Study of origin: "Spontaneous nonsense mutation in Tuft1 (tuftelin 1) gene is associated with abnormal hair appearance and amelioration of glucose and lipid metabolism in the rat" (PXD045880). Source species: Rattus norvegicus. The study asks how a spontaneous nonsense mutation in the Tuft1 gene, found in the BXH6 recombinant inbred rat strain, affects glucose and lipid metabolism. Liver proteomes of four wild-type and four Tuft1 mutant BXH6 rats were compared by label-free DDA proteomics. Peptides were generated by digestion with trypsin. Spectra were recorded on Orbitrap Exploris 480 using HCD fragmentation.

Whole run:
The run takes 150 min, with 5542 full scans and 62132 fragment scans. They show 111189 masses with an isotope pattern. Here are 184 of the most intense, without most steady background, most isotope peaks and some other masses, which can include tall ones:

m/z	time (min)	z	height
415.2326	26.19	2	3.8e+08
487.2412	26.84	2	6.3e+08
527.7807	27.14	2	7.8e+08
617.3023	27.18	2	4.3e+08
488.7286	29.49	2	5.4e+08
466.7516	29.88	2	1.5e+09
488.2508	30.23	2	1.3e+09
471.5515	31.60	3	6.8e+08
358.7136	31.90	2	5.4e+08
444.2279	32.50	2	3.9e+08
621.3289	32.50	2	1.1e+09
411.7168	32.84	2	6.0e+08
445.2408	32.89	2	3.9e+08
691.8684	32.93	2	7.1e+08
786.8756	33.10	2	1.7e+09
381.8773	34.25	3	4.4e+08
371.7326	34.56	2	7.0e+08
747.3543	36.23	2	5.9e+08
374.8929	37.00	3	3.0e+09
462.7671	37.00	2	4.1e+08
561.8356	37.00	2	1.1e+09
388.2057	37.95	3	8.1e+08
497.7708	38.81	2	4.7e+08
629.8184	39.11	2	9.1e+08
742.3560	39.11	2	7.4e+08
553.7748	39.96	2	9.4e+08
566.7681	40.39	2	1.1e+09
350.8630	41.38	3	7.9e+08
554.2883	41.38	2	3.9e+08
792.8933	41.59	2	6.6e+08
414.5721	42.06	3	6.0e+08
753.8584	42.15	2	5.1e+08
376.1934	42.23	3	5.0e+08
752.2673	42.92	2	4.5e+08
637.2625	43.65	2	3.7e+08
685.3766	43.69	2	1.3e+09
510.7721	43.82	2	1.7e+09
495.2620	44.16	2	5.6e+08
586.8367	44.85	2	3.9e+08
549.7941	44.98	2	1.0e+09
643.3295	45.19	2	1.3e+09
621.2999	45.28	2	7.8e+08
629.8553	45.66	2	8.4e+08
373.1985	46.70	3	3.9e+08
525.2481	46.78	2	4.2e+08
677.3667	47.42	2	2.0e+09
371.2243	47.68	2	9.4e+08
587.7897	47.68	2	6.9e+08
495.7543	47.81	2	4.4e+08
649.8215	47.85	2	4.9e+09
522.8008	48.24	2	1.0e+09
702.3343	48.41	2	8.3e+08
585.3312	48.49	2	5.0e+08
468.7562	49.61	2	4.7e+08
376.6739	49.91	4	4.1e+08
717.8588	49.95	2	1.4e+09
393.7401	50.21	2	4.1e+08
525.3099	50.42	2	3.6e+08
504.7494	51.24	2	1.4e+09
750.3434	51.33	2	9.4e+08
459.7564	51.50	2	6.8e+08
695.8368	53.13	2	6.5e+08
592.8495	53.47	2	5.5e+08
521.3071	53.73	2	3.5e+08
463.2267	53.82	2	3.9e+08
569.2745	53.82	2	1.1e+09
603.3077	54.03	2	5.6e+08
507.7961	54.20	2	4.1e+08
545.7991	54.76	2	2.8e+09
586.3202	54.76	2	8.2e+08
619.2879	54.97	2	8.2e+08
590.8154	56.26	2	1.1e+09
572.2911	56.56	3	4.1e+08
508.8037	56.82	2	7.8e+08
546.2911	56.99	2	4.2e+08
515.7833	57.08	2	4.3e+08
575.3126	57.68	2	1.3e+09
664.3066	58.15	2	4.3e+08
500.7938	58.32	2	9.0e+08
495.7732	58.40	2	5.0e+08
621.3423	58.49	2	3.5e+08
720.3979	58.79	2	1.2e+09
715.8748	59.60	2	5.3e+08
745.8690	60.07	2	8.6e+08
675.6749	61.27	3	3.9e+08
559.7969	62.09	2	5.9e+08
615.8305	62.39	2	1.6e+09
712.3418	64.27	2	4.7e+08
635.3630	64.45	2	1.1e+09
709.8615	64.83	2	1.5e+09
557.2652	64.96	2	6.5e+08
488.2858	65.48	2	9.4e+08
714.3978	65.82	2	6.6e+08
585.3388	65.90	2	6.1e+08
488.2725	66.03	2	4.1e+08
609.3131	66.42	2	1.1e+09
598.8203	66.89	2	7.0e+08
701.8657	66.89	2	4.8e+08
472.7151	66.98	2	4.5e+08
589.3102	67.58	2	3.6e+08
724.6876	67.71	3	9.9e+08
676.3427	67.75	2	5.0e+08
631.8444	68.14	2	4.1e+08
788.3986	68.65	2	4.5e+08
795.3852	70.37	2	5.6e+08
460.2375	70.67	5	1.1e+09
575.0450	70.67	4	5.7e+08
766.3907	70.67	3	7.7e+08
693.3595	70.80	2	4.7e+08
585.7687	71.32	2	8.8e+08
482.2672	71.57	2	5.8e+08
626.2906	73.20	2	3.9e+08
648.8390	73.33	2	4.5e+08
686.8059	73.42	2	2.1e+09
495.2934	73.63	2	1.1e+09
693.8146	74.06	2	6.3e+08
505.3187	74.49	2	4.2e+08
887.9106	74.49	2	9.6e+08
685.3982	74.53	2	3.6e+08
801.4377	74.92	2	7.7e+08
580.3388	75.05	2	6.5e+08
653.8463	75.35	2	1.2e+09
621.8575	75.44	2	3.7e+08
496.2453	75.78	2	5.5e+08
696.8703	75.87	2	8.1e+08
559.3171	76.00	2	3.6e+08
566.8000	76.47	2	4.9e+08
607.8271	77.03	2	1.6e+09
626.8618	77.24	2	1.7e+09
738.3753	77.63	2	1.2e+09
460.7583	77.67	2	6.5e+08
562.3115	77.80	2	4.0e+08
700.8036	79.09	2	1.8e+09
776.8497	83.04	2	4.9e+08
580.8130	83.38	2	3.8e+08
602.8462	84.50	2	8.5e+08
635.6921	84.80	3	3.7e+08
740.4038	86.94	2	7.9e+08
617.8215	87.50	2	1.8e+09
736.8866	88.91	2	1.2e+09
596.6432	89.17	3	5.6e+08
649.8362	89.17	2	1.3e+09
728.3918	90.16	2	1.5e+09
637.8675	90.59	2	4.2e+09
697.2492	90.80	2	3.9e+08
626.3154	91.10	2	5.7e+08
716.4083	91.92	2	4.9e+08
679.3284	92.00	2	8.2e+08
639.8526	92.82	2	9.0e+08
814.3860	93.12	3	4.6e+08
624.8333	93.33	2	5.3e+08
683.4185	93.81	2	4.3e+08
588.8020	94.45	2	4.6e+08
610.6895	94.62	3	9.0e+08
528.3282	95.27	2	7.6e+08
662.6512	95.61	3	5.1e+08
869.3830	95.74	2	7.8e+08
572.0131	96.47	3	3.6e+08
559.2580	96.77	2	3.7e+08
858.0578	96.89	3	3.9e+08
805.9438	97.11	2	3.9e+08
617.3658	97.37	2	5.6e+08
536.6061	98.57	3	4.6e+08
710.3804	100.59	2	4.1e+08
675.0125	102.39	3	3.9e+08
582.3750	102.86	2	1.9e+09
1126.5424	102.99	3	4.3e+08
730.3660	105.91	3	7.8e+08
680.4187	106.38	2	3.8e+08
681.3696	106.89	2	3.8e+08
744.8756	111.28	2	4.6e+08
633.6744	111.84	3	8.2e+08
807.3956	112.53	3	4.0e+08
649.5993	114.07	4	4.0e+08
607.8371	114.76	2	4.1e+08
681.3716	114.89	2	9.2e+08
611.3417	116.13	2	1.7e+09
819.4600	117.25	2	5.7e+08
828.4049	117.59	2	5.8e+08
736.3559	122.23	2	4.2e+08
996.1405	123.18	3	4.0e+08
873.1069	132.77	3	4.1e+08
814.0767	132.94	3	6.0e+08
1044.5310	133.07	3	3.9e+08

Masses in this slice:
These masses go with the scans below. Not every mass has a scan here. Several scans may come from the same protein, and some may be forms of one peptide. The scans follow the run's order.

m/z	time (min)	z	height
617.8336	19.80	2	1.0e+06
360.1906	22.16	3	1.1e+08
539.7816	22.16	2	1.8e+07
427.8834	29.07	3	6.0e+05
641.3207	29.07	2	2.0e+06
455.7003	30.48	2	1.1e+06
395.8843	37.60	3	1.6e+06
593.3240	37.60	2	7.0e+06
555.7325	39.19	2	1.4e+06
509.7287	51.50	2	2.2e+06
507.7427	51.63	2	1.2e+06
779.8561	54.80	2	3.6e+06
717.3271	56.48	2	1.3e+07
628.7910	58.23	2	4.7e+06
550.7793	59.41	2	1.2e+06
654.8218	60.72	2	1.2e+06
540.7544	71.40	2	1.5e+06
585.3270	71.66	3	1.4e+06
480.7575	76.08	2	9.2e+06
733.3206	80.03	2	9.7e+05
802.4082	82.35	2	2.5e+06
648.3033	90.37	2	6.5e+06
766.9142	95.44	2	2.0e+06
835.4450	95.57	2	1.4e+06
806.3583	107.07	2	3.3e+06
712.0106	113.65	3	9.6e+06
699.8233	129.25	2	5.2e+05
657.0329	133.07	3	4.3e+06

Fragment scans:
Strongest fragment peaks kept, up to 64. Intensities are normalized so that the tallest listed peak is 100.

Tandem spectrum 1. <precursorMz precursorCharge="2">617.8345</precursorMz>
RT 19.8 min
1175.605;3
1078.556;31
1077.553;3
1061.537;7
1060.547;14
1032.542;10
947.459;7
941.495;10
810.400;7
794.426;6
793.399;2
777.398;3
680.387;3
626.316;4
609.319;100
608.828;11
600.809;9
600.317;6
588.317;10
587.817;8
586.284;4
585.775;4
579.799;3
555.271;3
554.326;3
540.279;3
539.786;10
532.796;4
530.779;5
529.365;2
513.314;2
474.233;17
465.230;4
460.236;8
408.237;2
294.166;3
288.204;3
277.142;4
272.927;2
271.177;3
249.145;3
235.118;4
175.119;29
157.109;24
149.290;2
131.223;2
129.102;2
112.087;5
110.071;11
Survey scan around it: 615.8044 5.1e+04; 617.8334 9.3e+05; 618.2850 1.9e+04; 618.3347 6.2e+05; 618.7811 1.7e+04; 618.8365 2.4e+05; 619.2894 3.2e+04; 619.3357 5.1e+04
Candidate sequences:
1. RHFNAPSHIR - firm, 99%
Protein: Large ribosomal subunit protein uL24 (Rpl26, P12749)
Annotated peaks: [(110.071, "imm(H)"), (112.087, "imm(R-NH3)"), (157.109, "y1-H2O"), (175.119, "y1"), (271.177, "y2-NH3"), (277.142, "b2-NH3"), (288.204, "y2"), (294.166, "b2"), (408.237, "y3-NH3"), (465.230, "b8-H2O++"), (474.233, "b8++"), (530.779, "b9++"), (539.786, "y9++"), (555.271, "b4"), (608.828, "parent-H2O++"), (609.319, "parent-NH3++"), (626.316, "b5"), (680.387, "y6"), (777.398, "y7-NH3"), (794.426, "y7"), (810.400, "b7"), (941.495, "y8"), (947.459, "b8"), (1032.542, "a9"), (1060.547, "b9"), (1061.537, "y9-NH3"), (1078.556, "y9")]

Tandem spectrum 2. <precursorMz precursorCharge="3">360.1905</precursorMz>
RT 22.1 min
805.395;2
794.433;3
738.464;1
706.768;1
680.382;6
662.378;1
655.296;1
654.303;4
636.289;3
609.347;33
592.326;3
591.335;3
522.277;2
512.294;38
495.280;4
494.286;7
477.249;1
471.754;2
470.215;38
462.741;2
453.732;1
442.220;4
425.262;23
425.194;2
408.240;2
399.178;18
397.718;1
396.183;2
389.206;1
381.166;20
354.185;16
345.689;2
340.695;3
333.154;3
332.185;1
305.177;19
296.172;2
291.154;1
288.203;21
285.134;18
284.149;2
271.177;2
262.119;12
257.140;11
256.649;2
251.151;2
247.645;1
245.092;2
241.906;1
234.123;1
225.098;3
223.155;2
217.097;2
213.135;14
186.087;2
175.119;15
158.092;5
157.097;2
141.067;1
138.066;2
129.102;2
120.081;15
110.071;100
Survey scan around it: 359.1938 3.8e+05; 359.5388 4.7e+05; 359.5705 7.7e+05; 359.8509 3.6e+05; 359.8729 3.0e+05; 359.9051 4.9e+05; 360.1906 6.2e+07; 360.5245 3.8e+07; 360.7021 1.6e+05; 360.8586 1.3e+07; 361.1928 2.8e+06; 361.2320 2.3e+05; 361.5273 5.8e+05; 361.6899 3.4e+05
Relative to scan 1, this peptide measures about 156.10 Da lighter. Shared peaks include scan 1's y1, y2, y6 and y7. Moved by the same mass, divided by the ion's charge: scan 1's b5 to 470.215 (b4 here), b7 to 654.303 (b6 here), b8++ to 396.183 (b7++ here).
Candidate sequences:
1. HFNAPSHIR - firm, 99%
Protein: Large ribosomal subunit protein uL24 (Rpl26, P12749)
Annotated peaks: [(110.071, "imm(H)"), (120.081, "imm(F)"), (158.092, "y1-NH3"), (175.119, "y1"), (186.087, "int(NA)"), (213.135, "y3++"), (223.155, "int(HI-CO)"), (225.098, "int(SH)"), (234.123, "int(FN-CO)"), (247.645, "y4-H2O++"), (251.151, "int(HI)"), (256.649, "y4++"), (257.140, "a2"), (262.119, "int(FN)"), (271.177, "y2-NH3"), (285.134, "b2"), (288.203, "y2"), (296.172, "y5-H2O++"), (305.177, "y5++"), (332.185, "y6-NH3++"), (333.154, "int(FNA)"), (340.695, "y6++"), (354.185, "parent-H2O+++"), (381.166, "b3-H2O"), (389.206, "y7-NH3++"), (396.183, "b7++"), (397.718, "y7++"), (399.178, "b3"), (408.240, "y3-NH3"), (425.262, "y3"), (442.220, "a4"), (462.741, "y8-NH3++"), (470.215, "b4"), (494.286, "y4-H2O"), (512.294, "y4"), (591.335, "y5-H2O"), (592.326, "y5-NH3"), (609.347, "y5"), (636.289, "b6-H2O"), (654.303, "b6"), (662.378, "y6-H2O"), (680.382, "y6"), (794.433, "y7")]

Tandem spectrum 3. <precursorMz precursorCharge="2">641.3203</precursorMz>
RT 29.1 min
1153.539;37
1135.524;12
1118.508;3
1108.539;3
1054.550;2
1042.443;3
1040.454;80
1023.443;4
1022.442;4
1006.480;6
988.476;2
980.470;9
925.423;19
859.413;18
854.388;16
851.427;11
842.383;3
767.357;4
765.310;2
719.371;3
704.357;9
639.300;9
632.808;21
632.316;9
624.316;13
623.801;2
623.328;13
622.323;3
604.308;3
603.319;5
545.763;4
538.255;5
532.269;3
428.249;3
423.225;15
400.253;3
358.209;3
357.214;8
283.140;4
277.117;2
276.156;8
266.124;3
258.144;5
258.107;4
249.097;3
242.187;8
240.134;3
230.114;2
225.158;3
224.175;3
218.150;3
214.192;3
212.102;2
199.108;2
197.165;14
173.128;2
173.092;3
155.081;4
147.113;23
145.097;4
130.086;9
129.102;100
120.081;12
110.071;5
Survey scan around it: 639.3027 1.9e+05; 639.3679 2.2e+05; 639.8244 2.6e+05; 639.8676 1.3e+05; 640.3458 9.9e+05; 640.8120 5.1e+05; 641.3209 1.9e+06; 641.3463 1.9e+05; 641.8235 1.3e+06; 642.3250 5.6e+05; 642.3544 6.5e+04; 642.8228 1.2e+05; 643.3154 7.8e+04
Candidate sequences:
1. KIDASQTDFEK - firm, 99%
Protein: Protein transport protein Sec31A (Sec31a, Q9Z2Q1)
Annotated peaks: [(120.081, "imm(F)"), (129.102, "y1-H2O"), (130.086, "y1-NH3"), (147.113, "y1"), (212.102, "int(QT-H2O)"), (214.192, "a2"), (224.175, "b2-H2O"), (225.158, "b2-NH3"), (230.114, "int(QT)"), (242.187, "b2"), (258.144, "b5++"), (276.156, "y2"), (277.117, "int(FE)"), (357.214, "b3"), (400.253, "a4"), (423.225, "y3"), (428.249, "b4"), (538.255, "y4"), (632.316, "parent-H2O++"), (632.808, "parent-NH3++"), (639.300, "y5"), (767.357, "y6"), (842.383, "b8-NH3"), (854.388, "y7"), (859.413, "b8"), (925.423, "y8"), (988.476, "b9-H2O"), (1006.480, "b9"), (1022.442, "y9-H2O"), (1023.443, "y9-H2O M+1"), (1040.454, "y9"), (1118.508, "b10-NH3"), (1135.524, "b10"), (1153.539, "y10")]
Probable co-eluting peptide: ATQEFTANAEAK [z=2] - b2 173.092, y2 218.150, y5 532.269, y7 704.357, y8 851.427, y9 980.470

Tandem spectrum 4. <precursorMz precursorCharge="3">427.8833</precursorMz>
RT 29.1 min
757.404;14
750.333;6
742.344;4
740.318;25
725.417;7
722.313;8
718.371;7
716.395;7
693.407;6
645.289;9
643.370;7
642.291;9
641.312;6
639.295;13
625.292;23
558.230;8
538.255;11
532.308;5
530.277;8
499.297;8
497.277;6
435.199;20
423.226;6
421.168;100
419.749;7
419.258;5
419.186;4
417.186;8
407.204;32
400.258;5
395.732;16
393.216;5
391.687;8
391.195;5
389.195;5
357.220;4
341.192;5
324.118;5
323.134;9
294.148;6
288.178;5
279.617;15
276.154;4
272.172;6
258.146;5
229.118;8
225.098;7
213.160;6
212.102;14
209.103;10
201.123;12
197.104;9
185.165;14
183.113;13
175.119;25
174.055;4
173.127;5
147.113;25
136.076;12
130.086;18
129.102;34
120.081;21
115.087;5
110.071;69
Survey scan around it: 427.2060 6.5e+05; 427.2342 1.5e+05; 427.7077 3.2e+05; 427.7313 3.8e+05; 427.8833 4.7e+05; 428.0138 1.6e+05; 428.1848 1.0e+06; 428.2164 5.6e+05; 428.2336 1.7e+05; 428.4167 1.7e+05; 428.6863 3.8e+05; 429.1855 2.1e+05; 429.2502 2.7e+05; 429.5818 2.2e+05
The same neutral mass as scan 3, in a different charge state and at about the same time. Recurring here: that scan's b3, b5++, y1, y2, y3, y4 and y5.
Candidate sequences:
1. KIDASQTDFEK - firm, 99%
Protein: Protein transport protein Sec31A (Sec31a, Q9Z2Q1)
Annotated peaks: [(120.081, "imm(F)"), (129.102, "y1-H2O"), (130.086, "y1-NH3"), (147.113, "y1"), (258.146, "b5++"), (276.154, "y2"), (357.220, "b3"), (419.186, "y7-NH3++"), (423.226, "y3"), (497.277, "b5-H2O"), (538.255, "y4"), (639.295, "y5"), (750.333, "y6-NH3")]

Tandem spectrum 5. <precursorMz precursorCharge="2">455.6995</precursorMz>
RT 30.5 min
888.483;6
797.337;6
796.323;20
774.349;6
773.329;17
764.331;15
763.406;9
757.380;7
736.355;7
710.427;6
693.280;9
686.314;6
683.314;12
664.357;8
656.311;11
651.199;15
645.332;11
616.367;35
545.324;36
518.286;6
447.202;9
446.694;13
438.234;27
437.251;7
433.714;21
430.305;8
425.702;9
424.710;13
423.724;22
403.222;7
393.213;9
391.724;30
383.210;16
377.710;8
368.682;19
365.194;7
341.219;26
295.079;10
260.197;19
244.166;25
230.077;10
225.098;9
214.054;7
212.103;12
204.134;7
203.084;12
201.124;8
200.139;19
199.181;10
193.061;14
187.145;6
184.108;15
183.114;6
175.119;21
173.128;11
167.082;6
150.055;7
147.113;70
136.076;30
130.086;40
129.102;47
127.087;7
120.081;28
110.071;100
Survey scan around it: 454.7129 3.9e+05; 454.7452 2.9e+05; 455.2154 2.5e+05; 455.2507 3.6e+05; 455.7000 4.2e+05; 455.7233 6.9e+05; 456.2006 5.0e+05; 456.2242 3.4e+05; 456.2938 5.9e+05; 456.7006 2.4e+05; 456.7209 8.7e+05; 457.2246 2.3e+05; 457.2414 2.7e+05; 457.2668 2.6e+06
Candidate sequences:
1. HSYC(mmts)NLK - firm, 98%
Protein: MARVEL domain containing 1 (Marveld1, D3ZR15)
Annotated peaks: [(110.071, "imm(H)"), (129.102, "y1-H2O"), (130.086, "y1-NH3"), (136.076, "imm(Y)"), (147.113, "y1"), (225.098, "b2"), (260.197, "y2"), (446.694, "parent-H2O++"), (651.199, "b5"), (773.329, "y6")]

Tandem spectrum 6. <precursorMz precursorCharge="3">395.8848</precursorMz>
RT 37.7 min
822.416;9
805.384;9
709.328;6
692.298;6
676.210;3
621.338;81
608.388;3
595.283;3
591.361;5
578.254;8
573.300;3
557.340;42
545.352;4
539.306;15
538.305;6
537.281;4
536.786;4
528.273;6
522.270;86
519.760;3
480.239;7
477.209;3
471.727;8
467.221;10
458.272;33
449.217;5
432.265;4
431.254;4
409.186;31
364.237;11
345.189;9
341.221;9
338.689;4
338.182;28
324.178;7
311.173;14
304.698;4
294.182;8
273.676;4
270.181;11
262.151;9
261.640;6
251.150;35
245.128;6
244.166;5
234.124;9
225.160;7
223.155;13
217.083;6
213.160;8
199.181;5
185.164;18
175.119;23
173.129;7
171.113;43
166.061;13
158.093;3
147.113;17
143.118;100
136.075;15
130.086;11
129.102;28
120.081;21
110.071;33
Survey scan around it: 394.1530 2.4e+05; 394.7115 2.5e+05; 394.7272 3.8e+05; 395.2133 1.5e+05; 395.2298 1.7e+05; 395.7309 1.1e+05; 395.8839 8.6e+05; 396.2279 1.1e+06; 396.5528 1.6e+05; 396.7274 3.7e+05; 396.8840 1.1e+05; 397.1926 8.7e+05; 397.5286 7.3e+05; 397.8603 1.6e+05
Candidate sequences:
1. LLHLNQEYR - firm, 99%
Protein: 2-oxo-4-hydroxy-4-carboxy-5-ureidoimidazoline decarboxylase (Urad, M0RCU5)
Annotated peaks: [(110.071, "imm(H)"), (136.075, "imm(Y)"), (158.093, "y1-NH3"), (175.119, "y1"), (199.181, "a2"), (338.182, "y2"), (364.237, "b3"), (449.217, "y3-H2O"), (467.221, "y3"), (471.727, "y7-NH3++"), (480.239, "y7++"), (528.273, "y8-NH3++"), (536.786, "y8++"), (578.254, "y4-NH3"), (591.361, "b5"), (595.283, "y4"), (692.298, "y5-NH3"), (709.328, "y5"), (805.384, "y6-NH3"), (822.416, "y6")]

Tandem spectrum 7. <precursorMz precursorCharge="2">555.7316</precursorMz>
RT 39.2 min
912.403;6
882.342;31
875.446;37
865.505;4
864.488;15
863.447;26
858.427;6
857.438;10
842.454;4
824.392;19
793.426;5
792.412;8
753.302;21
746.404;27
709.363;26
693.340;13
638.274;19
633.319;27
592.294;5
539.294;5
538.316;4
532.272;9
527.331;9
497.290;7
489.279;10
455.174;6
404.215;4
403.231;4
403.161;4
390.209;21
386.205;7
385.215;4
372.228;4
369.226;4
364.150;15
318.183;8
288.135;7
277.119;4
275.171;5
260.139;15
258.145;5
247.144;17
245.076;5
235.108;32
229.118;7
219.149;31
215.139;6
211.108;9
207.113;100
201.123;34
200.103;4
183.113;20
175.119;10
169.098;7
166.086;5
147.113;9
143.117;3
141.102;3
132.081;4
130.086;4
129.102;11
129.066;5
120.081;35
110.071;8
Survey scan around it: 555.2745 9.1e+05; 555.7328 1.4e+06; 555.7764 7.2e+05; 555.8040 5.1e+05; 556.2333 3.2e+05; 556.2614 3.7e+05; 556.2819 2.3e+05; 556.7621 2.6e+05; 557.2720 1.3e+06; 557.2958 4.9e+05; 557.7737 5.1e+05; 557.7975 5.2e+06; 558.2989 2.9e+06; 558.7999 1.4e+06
Candidate sequences:
1. EVEDC(mmts)VTNR - firm, 99%
Protein: Complement component C8 beta chain (C8b, P55314)
Annotated peaks: [(175.119, "y1"), (201.123, "a2"), (211.108, "b2-H2O"), (229.118, "b2"), (390.209, "y3"), (455.174, "b4-H2O"), (489.279, "y4"), (638.274, "y5"), (753.302, "y6"), (882.342, "y7")]
Probable co-eluting peptide: TWDPDQPPR [z=2] - b2 288.135, y3 369.226, b3 403.161, y6 709.363, y7 824.392

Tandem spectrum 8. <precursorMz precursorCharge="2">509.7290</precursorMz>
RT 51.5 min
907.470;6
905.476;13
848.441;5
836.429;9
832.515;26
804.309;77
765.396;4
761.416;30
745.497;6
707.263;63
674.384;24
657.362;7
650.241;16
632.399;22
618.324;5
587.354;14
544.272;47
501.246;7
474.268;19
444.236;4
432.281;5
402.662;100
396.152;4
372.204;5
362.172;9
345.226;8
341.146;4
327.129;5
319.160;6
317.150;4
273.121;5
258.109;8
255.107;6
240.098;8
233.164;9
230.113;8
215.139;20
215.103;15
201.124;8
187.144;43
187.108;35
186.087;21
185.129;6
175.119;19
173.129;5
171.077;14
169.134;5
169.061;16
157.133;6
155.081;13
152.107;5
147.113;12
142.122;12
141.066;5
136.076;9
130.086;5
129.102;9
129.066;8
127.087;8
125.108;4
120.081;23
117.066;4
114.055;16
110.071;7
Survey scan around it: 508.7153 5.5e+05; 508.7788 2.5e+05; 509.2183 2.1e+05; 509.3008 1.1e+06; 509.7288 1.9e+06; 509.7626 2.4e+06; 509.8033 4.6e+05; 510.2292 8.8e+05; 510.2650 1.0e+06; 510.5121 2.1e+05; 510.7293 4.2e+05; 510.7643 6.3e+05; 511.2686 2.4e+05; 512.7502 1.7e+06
Candidate sequences:
1. LTPGC(mmts)YYR - firm, 99%
Protein: Fibronectin type III domain containing 3a (Fndc3a, A0A8I6AXU9)
Annotated peaks: [(136.076, "imm(Y)"), (175.119, "y1"), (187.144, "a2"), (215.139, "b2"), (402.662, "y6++"), (501.246, "y3"), (650.241, "y4"), (707.263, "y5"), (804.309, "y6")]

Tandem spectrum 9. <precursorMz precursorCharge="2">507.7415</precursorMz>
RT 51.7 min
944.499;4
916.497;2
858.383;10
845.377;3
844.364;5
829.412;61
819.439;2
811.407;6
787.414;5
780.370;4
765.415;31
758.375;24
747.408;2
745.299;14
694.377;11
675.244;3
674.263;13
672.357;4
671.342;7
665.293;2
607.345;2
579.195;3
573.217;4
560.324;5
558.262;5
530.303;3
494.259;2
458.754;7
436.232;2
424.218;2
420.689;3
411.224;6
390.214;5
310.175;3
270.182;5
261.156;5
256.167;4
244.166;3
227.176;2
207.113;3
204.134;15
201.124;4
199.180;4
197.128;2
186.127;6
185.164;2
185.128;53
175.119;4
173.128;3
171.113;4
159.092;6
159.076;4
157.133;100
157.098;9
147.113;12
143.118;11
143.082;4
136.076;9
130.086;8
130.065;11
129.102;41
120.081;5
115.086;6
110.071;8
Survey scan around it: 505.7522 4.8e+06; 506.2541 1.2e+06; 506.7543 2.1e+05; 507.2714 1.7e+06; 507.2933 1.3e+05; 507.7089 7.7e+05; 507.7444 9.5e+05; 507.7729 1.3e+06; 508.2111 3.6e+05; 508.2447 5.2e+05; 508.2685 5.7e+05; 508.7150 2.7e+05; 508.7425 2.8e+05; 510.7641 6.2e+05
Candidate sequences:
1. GVLATC(mmts)YNK - firm, 99%
Protein: EARP and GARP complex-interacting protein 1 (Eipr1, Q5PPK9)
Annotated peaks: [(129.102, "a2"), (130.086, "y1-NH3"), (136.076, "imm(Y)"), (147.113, "y1"), (157.098, "b2"), (261.156, "y2"), (270.182, "b3"), (420.689, "y7-H2O++"), (424.218, "y3"), (573.217, "y4"), (674.263, "y5"), (745.299, "y6"), (858.383, "y7")]

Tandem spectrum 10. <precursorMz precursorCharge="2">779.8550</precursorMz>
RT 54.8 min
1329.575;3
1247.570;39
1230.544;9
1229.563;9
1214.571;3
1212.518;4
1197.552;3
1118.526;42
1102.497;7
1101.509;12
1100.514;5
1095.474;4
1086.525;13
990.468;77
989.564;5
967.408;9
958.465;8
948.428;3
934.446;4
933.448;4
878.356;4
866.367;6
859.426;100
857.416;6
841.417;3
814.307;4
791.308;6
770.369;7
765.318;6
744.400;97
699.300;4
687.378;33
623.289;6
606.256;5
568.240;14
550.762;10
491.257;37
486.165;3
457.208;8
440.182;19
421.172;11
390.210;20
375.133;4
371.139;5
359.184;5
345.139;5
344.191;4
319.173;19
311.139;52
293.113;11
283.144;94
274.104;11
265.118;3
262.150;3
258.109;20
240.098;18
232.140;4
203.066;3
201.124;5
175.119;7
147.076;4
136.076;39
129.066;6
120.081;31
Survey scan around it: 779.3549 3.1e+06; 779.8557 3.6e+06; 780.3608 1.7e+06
Candidate sequences:
1. SDAAQGATSASFNFGK - good, 90%
Protein: Nuclear pore complex protein Nup50 (Nup50, O08587)
Annotated peaks: [(120.081, "imm(F)"), (203.066, "b2"), (274.104, "b3"), (345.139, "b4"), (857.416, "y8"), (958.465, "y9"), (1086.525, "y11"), (1197.552, "y12-NH3"), (1214.571, "y12")]

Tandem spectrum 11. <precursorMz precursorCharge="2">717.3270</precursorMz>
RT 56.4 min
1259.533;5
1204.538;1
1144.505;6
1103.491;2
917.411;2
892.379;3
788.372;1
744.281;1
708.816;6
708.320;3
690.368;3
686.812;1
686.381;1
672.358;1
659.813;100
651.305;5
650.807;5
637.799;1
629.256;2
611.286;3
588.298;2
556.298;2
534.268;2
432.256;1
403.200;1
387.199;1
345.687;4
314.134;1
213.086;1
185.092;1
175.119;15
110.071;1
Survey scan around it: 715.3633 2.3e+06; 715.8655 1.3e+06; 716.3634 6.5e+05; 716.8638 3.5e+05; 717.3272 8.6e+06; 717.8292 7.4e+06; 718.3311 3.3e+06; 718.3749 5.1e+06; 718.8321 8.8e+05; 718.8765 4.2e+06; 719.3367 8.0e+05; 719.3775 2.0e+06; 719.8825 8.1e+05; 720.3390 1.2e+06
Candidate sequences:
1. DPTWEDRFPDR - firm, 99%
Protein: All-trans-retinol 13,14-reductase (Retsat, Q8VHE9)
Annotated peaks: [(175.119, "y1"), (185.092, "a2"), (213.086, "b2"), (314.134, "b3"), (345.687, "y5++"), (387.199, "y3"), (403.200, "y6++"), (534.268, "y4"), (611.286, "y9++"), (629.256, "b5"), (650.807, "y10-H2O++"), (651.305, "y10-NH3++"), (659.813, "y10++"), (672.358, "y5-H2O"), (690.368, "y5"), (708.320, "parent-H2O++"), (708.816, "parent-NH3++"), (744.281, "b6"), (788.372, "y6-NH3"), (917.411, "y7-NH3"), (1103.491, "y8-NH3"), (1144.505, "b9"), (1204.538, "y9-NH3"), (1259.533, "b10")]

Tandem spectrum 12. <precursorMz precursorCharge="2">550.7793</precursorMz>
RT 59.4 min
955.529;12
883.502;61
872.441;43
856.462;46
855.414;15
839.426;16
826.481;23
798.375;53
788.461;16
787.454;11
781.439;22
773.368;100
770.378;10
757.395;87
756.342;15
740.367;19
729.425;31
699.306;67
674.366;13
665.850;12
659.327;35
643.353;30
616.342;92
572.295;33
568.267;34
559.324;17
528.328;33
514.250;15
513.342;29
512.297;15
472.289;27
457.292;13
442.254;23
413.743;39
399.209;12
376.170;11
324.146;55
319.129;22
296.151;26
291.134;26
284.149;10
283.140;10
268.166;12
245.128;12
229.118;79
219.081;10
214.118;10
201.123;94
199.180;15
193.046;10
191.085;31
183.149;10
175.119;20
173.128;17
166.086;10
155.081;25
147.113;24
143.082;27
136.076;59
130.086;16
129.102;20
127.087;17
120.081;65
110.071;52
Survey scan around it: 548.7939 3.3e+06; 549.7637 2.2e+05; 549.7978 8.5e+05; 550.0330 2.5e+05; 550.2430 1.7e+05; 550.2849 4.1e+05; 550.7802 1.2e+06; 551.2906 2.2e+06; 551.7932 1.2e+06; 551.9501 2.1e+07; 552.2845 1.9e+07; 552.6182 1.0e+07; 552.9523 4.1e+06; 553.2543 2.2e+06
Candidate sequences:
1. DLVNSPNWR - firm, 99%
Protein: Desmocollin 2 (Dsc2, D3ZJR7)
Annotated peaks: [(175.119, "y1"), (201.123, "a2"), (229.118, "b2"), (572.295, "y4"), (659.327, "y5"), (756.342, "y6-NH3"), (773.368, "y6"), (855.414, "y7-NH3"), (872.441, "y7")]

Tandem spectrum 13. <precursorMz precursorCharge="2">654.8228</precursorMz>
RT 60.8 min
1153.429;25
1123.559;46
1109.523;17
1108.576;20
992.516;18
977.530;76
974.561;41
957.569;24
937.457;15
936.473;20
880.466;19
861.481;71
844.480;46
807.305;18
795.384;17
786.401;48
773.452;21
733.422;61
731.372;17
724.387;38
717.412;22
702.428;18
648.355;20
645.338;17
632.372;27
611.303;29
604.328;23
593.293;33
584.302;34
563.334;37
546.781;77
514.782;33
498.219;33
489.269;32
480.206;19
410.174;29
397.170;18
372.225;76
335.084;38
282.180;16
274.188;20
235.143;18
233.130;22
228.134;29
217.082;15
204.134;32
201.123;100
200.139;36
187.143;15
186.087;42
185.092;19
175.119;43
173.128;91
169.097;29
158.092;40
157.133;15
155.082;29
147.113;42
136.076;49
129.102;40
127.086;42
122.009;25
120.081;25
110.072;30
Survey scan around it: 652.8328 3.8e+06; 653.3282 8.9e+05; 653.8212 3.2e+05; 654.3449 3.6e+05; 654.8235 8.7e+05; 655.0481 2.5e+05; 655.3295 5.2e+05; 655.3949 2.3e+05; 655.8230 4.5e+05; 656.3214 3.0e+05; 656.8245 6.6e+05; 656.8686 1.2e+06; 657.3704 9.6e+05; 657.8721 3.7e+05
Candidate sequences:
1. NAC(mmts)LQTSSLAVR - firm, 99%
Protein: SCY1-like protein 2 (Scyl2, A0A0G2JVC2)
Annotated peaks: [(158.092, "a2"), (175.119, "y1"), (186.087, "b2"), (274.188, "y2"), (335.084, "b3"), (632.372, "y6"), (733.422, "y7"), (861.481, "y8"), (974.561, "y9"), (1123.559, "y10")]
Probable co-eluting peptide: TVMPYISTTPAK [z=2] - y1 147.113, b2 201.123, y6 604.328, y7 717.412, y9 977.530, y10 1108.576

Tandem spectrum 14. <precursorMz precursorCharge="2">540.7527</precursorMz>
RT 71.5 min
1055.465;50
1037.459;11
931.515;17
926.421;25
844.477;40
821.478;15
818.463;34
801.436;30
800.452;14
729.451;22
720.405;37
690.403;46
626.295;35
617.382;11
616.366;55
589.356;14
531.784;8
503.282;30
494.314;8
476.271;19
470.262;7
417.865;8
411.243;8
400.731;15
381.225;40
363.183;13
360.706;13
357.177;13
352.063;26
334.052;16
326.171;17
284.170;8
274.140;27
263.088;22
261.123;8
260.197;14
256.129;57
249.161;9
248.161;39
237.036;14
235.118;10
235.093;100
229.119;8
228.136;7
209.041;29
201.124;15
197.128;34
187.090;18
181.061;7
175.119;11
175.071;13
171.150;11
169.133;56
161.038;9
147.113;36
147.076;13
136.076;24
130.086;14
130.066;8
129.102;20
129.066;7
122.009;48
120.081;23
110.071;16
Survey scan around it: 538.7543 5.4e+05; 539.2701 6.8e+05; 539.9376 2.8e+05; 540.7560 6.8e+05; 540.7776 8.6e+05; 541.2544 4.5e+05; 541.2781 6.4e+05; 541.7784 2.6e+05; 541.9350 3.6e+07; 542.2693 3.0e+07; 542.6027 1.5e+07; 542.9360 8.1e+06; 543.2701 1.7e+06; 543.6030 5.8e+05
Candidate sequences:
1. C(mmts)SDILNEIK - good, 90%
Protein: Complement component C8 beta chain (C8b, P55314)
Annotated peaks: [(122.009, "a1"), (129.102, "y1-H2O"), (130.086, "y1-NH3"), (147.113, "y1"), (209.041, "a2"), (237.036, "b2"), (260.197, "y2"), (334.052, "b3-H2O"), (352.063, "b3"), (357.177, "int(LNE)"), (470.262, "int(ILNE)"), (503.282, "y4"), (616.366, "y5"), (729.451, "y6"), (844.477, "y7"), (931.515, "y8")]

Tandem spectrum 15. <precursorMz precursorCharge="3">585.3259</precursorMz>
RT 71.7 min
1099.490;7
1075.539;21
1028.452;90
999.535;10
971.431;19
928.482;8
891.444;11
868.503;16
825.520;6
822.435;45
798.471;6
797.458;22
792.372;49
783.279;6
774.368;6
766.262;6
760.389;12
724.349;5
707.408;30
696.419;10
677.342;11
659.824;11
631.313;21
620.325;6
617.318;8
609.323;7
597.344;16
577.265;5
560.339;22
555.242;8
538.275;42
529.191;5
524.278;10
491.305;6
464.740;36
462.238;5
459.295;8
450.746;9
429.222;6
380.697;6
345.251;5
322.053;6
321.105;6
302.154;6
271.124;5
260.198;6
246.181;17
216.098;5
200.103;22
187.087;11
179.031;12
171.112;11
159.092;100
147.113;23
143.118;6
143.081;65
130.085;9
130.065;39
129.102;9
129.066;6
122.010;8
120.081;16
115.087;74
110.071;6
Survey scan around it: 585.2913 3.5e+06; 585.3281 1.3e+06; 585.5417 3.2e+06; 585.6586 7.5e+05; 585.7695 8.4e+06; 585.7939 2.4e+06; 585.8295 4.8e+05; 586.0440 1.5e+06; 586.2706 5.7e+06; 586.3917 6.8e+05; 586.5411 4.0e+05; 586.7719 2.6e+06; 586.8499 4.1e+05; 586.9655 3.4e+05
Candidate sequences: no peptide assigned
Seems to contain ions of: AAGC(mmts)DFTNVVK [z=2] - b2 143.081, y1 147.113, b3 200.103, y2 246.181, y3 345.251, y4 459.295, y5 560.339, y6 707.408, y7 822.435, y8 971.431, y9 1028.452, y10 1099.490

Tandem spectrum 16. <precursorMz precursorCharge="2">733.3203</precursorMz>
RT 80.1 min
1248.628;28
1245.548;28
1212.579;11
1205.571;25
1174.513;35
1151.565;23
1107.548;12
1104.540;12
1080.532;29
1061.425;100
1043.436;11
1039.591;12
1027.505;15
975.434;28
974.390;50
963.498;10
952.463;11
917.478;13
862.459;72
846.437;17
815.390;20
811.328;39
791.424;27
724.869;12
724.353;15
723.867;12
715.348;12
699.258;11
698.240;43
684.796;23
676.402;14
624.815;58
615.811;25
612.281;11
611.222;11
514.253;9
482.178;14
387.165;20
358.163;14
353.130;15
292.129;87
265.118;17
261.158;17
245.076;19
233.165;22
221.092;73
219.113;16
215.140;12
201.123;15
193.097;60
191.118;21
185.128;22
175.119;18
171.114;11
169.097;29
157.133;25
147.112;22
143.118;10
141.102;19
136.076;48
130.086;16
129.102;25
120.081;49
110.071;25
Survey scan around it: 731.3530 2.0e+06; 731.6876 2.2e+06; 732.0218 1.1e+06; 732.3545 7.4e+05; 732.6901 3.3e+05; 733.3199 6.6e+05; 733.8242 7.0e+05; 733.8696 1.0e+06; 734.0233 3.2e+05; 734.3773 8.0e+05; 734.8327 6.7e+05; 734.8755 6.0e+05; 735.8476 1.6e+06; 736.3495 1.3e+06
Candidate sequences:
1. GYALSYLSEEGC(mmts)K - firm, 99%
Protein: SH2 domain-containing protein 4A (Sh2d4a, Q6AYC8)
Annotated peaks: [(129.102, "y1-H2O"), (130.086, "y1-NH3"), (136.076, "imm(Y)"), (147.112, "y1"), (157.133, "int(AL-CO)"), (185.128, "int(AL)"), (193.097, "a2"), (201.123, "int(LS)"), (221.092, "b2"), (292.129, "b3"), (353.130, "y3"), (482.178, "y4"), (611.222, "y5"), (698.240, "y6"), (811.328, "y7"), (974.390, "y8"), (1061.425, "y9"), (1174.513, "y10"), (1245.548, "y11")]

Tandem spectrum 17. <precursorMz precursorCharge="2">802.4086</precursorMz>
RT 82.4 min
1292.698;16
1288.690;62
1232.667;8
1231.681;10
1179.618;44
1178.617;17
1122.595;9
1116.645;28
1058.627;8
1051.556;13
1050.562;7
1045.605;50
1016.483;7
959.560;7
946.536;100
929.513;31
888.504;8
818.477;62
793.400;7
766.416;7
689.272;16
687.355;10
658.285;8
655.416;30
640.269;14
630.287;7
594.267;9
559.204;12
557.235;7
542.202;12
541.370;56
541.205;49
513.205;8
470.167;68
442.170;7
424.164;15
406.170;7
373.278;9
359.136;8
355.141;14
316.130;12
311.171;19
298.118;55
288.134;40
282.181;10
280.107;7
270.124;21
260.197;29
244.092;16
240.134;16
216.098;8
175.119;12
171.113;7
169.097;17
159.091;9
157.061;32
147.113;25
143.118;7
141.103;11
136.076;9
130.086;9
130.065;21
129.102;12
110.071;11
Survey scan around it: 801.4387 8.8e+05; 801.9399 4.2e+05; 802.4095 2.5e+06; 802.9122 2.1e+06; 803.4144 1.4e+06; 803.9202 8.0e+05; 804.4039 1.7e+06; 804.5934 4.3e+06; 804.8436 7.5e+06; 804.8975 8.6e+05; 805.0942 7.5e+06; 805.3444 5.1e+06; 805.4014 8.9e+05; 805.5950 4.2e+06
Candidate sequences:
1. EWGDAVQYNPAIIK - firm, 99%
Protein: Complement component C8 beta chain (C8b, P55314)
Annotated peaks: [(129.102, "y1-H2O"), (130.086, "y1-NH3"), (136.076, "imm(Y)"), (141.103, "int(PA-CO)"), (143.118, "int(AV-CO)"), (147.113, "y1"), (159.091, "imm(W)"), (169.097, "int(PA)"), (171.113, "int(AV)"), (244.092, "int(GDA)"), (260.197, "y2"), (282.181, "int(PAI)"), (288.134, "a2"), (298.118, "b2-H2O"), (316.130, "b2"), (355.141, "b3-H2O"), (359.136, "int(WGD)"), (373.278, "y3"), (406.170, "int(QYN)"), (470.167, "b4-H2O"), (541.205, "b5-H2O"), (541.370, "y5"), (630.287, "a6"), (640.269, "b6-H2O"), (655.416, "y6"), (658.285, "b6"), (793.400, "parent-H2O++"), (818.477, "y7"), (929.513, "y8-NH3"), (946.536, "y8"), (1045.605, "y9"), (1116.645, "y10"), (1288.690, "y12")]

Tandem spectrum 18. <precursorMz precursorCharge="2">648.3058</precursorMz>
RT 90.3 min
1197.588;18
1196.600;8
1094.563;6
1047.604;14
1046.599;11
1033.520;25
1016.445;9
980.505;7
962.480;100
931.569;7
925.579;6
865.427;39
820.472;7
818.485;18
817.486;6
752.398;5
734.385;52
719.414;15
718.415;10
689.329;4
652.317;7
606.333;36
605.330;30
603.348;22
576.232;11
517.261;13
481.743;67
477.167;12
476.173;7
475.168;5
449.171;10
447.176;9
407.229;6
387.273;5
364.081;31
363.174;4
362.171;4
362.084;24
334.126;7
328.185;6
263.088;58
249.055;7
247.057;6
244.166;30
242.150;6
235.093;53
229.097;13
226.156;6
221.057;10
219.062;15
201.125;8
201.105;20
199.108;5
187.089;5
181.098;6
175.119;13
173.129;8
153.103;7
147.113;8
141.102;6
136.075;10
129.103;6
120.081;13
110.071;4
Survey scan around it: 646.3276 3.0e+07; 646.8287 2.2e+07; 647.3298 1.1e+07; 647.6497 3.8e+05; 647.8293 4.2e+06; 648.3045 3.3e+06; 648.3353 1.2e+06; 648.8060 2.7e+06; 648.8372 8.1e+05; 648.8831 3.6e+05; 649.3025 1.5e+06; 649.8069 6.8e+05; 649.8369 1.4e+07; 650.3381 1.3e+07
Candidate sequences:
1. C(mmts)LAPMMSEVIR - firm, 99%
Protein: Trifunctional enzyme subunit alpha, mitochondrial (Hadha, Q64428)
Annotated peaks: [(175.119, "y1"), (235.093, "a2"), (263.088, "b2"), (334.126, "b3"), (387.273, "y3"), (447.176, "int(PMMS)"), (481.743, "y8++"), (517.261, "y9++"), (603.348, "y5"), (734.385, "y6"), (865.427, "y7"), (962.480, "y8"), (1033.520, "y9")]

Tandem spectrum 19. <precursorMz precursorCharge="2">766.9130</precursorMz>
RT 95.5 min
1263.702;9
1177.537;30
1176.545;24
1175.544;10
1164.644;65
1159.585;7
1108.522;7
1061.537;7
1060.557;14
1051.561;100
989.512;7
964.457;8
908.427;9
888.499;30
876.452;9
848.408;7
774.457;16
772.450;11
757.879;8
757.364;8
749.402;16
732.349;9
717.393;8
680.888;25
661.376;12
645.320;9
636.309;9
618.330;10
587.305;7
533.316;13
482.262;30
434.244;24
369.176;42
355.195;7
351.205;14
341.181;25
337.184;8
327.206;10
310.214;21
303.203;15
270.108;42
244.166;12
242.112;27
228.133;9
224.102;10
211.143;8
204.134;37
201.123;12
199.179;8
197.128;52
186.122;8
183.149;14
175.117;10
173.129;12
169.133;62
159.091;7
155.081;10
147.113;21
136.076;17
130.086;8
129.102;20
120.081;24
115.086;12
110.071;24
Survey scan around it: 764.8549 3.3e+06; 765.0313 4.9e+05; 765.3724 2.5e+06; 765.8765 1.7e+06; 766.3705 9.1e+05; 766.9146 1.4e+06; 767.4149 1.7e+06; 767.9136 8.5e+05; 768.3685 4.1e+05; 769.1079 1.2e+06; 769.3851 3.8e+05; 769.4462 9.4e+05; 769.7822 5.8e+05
Candidate sequences:
1. GDPVIYNLQVMVGK - firm, 99%
Protein: Fibronectin type III domain containing 3a (Fndc3a, A0A8I6AXU9)
Annotated peaks: [(129.102, "y1-H2O"), (130.086, "y1-NH3"), (136.076, "imm(Y)"), (147.113, "y1"), (169.133, "int(PV-CO)"), (186.122, "y2-H2O"), (197.128, "int(PV)"), (204.134, "y2"), (228.133, "int(NL)"), (242.112, "a3"), (270.108, "b3"), (303.203, "y3"), (310.214, "int(PVI)"), (341.181, "a4"), (369.176, "b4"), (434.244, "y4"), (482.262, "b5"), (533.316, "y5"), (645.320, "b6"), (661.376, "y6"), (680.888, "y12++"), (774.457, "y7"), (888.499, "y8"), (1051.561, "y9"), (1164.644, "y10"), (1263.702, "y11")]

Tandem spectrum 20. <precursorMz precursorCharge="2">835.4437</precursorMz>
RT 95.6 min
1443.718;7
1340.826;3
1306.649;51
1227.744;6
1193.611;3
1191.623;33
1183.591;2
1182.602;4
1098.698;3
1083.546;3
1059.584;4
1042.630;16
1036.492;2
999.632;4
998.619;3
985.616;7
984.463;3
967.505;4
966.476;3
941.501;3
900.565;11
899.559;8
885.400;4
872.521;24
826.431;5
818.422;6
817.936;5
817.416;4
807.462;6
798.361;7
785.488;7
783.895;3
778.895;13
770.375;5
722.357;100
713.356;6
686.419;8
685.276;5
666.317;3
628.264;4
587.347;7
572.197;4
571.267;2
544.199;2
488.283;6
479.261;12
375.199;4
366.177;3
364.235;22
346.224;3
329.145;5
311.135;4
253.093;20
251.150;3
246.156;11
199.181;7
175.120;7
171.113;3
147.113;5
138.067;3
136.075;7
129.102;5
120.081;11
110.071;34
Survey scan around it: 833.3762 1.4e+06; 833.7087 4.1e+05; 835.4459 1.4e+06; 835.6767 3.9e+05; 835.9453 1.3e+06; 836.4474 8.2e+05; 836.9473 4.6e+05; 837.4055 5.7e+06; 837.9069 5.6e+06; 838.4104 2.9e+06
Candidate sequences:
1. LLHDC(mmts)GLSVVVLEAR - firm, 99%
Protein: Amine oxidase [flavin-containing] B (Maob, P19643)
Annotated peaks: [(110.071, "imm(H)"), (171.113, "int(GL)"), (175.120, "y1"), (199.181, "a2"), (246.156, "y2"), (251.150, "int(LH)"), (253.093, "int(HD)"), (346.224, "b3-H2O"), (364.235, "b3"), (366.177, "int(LHD)"), (375.199, "y3"), (479.261, "b4"), (488.283, "y4"), (587.347, "y5"), (628.264, "b5"), (685.276, "b6"), (686.419, "y6"), (713.356, "y13-H2O++"), (722.357, "y13++"), (778.895, "y14++"), (785.488, "y7"), (798.361, "b7"), (826.431, "parent-H2O++"), (872.521, "y8"), (885.400, "b8"), (984.463, "b9"), (1042.630, "y10"), (1182.602, "b11"), (1191.623, "y11"), (1306.649, "y12"), (1443.718, "y13")]

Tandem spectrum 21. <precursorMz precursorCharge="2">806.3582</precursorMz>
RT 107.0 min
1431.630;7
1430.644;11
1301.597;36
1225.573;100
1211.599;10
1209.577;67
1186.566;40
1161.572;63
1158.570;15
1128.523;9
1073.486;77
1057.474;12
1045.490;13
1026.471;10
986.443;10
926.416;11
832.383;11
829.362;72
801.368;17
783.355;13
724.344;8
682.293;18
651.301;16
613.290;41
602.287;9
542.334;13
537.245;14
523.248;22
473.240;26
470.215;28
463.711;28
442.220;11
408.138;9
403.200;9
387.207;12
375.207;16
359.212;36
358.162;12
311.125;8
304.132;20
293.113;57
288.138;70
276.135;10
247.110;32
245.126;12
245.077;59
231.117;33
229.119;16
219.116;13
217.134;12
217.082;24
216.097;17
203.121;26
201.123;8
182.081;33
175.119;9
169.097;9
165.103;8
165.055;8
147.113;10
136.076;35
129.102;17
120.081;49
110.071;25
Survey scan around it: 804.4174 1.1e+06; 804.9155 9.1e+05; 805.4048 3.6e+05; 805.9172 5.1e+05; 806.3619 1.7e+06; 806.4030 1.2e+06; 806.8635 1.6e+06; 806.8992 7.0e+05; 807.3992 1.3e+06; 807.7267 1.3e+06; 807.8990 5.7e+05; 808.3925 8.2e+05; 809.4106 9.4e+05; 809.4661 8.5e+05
Candidate sequences:
1. FQGHPDFPFLDEY - firm, 99%
Protein: Aldo-keto reductase family 1, member C1 (Akr1c1, Q3MHS3)
Annotated peaks: [(110.071, "imm(H)"), (120.081, "imm(F)"), (136.076, "imm(Y)"), (182.081, "y1"), (276.135, "b2"), (293.113, "y2-H2O"), (311.125, "y2"), (358.162, "int(LDE)"), (408.138, "y3-H2O"), (442.220, "a4"), (463.711, "b8++"), (470.215, "b4"), (473.240, "int(PFLD)"), (537.245, "b9++"), (651.301, "b11++"), (682.293, "b6"), (783.355, "y6"), (801.368, "a7"), (829.362, "b7"), (926.416, "b8"), (1045.490, "a9"), (1073.486, "b9"), (1158.570, "a10"), (1186.566, "b10"), (1301.597, "b11"), (1430.644, "b12")]

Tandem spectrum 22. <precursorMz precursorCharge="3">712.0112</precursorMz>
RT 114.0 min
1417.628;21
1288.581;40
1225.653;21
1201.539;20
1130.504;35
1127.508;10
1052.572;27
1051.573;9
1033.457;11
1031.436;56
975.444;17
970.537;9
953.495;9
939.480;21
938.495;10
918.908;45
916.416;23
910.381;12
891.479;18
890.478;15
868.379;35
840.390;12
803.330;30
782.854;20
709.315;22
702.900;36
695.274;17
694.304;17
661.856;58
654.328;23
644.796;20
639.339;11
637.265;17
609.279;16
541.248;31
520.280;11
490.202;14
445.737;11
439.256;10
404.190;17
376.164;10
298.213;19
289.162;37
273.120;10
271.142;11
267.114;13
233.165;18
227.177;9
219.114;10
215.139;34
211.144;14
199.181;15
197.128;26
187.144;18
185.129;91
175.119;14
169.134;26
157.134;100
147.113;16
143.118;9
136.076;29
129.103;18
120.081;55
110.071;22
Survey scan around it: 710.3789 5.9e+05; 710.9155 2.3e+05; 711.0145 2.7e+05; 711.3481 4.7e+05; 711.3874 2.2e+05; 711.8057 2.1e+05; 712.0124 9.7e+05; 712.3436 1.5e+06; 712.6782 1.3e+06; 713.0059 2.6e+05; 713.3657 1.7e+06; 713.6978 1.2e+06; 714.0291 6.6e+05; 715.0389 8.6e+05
Candidate sequences:
1. ALLTGNFESAVDLC(mmts)LHDNR - firm, 99%
Protein: Protein transport protein Sec31A (Sec31a, Q9Z2Q1)
Annotated peaks: [(110.071, "imm(H)"), (120.081, "imm(F)"), (157.134, "a2"), (175.119, "y1"), (185.129, "b2"), (187.144, "int(LT-CO)"), (197.128, "int(LT-H2O)"), (199.181, "int(LL-CO)"), (215.139, "int(LT)"), (227.177, "int(LL)"), (273.120, "int(TGN)"), (289.162, "y2"), (298.213, "b3"), (404.190, "y3"), (541.248, "y4"), (644.796, "y11++"), (654.328, "y5"), (709.315, "y12++"), (782.854, "y13++"), (803.330, "y6"), (868.379, "y15++"), (910.381, "y16-NH3++"), (916.416, "y7"), (918.908, "y16++"), (975.444, "y17++"), (1031.436, "y8"), (1130.504, "y9"), (1201.539, "y10"), (1288.581, "y11"), (1417.628, "y12")]

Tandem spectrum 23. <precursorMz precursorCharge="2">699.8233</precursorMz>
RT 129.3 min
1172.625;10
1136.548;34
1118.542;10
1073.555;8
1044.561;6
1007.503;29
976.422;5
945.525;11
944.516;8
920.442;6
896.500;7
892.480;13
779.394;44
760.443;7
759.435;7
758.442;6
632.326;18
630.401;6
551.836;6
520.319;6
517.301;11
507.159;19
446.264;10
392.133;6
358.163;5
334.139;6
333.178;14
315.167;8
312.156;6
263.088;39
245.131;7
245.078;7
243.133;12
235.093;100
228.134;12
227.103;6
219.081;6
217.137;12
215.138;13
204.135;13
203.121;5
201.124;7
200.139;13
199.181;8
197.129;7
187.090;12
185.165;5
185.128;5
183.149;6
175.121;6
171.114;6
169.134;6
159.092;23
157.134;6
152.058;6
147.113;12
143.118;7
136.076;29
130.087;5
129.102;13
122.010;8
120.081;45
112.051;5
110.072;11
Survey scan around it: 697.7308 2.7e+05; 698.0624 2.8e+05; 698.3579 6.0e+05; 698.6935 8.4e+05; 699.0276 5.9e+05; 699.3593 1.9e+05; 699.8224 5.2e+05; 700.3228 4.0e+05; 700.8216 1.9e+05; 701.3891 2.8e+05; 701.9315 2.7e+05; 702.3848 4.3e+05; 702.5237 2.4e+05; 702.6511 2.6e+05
Candidate sequences:
1. C(mmts)LEDIFDALEGK - firm, 99%
Protein: Carnitine O-palmitoyltransferase 2, mitochondrial (Cpt2, P18886)
Annotated peaks: [(120.081, "imm(F)"), (122.010, "a1"), (129.102, "y1-H2O"), (130.087, "y1-NH3"), (147.113, "y1"), (157.134, "int(AL-CO)"), (185.128, "int(AL)"), (204.135, "y2"), (215.138, "int(LE-CO)"), (235.093, "a2"), (243.133, "int(LE)"), (245.078, "b2-H2O"), (263.088, "b2"), (315.167, "y3-H2O"), (333.178, "y3"), (334.139, "int(FDA)"), (358.163, "int(LED)"), (392.133, "b3"), (446.264, "y4"), (507.159, "b4"), (517.301, "y5"), (632.326, "y6"), (779.394, "y7"), (892.480, "y8"), (1007.503, "y9"), (1118.542, "y10-H2O"), (1136.548, "y10")]

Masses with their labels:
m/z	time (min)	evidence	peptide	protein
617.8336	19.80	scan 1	RHFNAPSHIR	Rpl26
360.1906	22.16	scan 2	HFNAPSHIR	Rpl26
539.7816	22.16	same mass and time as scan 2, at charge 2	HFNAPSHIR	Rpl26
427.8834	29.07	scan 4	KIDASQTDFEK	Sec31a
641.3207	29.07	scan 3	KIDASQTDFEK	Sec31a
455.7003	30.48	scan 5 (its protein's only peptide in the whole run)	HSYC(mmts)NLK	Marveld1 (rests on one peptide)
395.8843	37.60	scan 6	LLHLNQEYR	Urad
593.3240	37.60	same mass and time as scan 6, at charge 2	LLHLNQEYR	Urad
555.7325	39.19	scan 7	EVEDC(mmts)VTNR	C8b
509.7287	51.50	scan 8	LTPGC(mmts)YYR	Fndc3a
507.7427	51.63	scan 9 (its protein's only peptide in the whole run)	GVLATC(mmts)YNK	Eipr1 (rests on one peptide)
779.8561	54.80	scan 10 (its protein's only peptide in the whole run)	SDAAQGATSASFNFGK	Nup50 (rests on one peptide)
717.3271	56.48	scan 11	DPTWEDRFPDR	Retsat
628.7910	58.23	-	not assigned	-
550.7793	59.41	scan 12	DLVNSPNWR	Dsc2
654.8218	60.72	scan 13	NAC(mmts)LQTSSLAVR	Scyl2
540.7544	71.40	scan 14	C(mmts)SDILNEIK	C8b
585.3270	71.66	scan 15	not assigned	-
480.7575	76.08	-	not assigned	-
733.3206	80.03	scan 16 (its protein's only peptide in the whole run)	GYALSYLSEEGC(mmts)K	Sh2d4a (rests on one peptide)
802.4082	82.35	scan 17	EWGDAVQYNPAIIK	C8b
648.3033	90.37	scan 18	C(mmts)LAPMMSEVIR	Hadha
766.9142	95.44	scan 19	GDPVIYNLQVMVGK	Fndc3a
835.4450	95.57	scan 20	LLHDC(mmts)GLSVVVLEAR	Maob
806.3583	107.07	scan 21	FQGHPDFPFLDEY	Akr1c1
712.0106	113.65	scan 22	ALLTGNFESAVDLC(mmts)LHDNR	Sec31a
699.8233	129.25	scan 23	C(mmts)LEDIFDALEGK	Cpt2
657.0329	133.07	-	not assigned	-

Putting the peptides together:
- Scans 1 and 2: 2 peptides of Large ribosomal subunit protein uL24 (Rpl26, P12749). These scans cover residues 17-26 of its 145 residues.
- Scans 3, 4 and 22: 2 peptides of Protein transport protein Sec31A (Sec31a, Q9Z2Q1). These scans cover residues 460-470 and 576-594 of its 1249 residues.
- Scans 7, 14 and 17: 3 peptides of Complement component C8 beta chain (C8b, P55314). These scans cover residues 105-113, 402-410 and 450-463 of its 589 residues.
- Scans 8 and 19: 2 peptides of Fibronectin type III domain containing 3a (Fndc3a, A0A8I6AXU9). These scans cover residues 648-655 and 1095-1108 of its 1218 residues.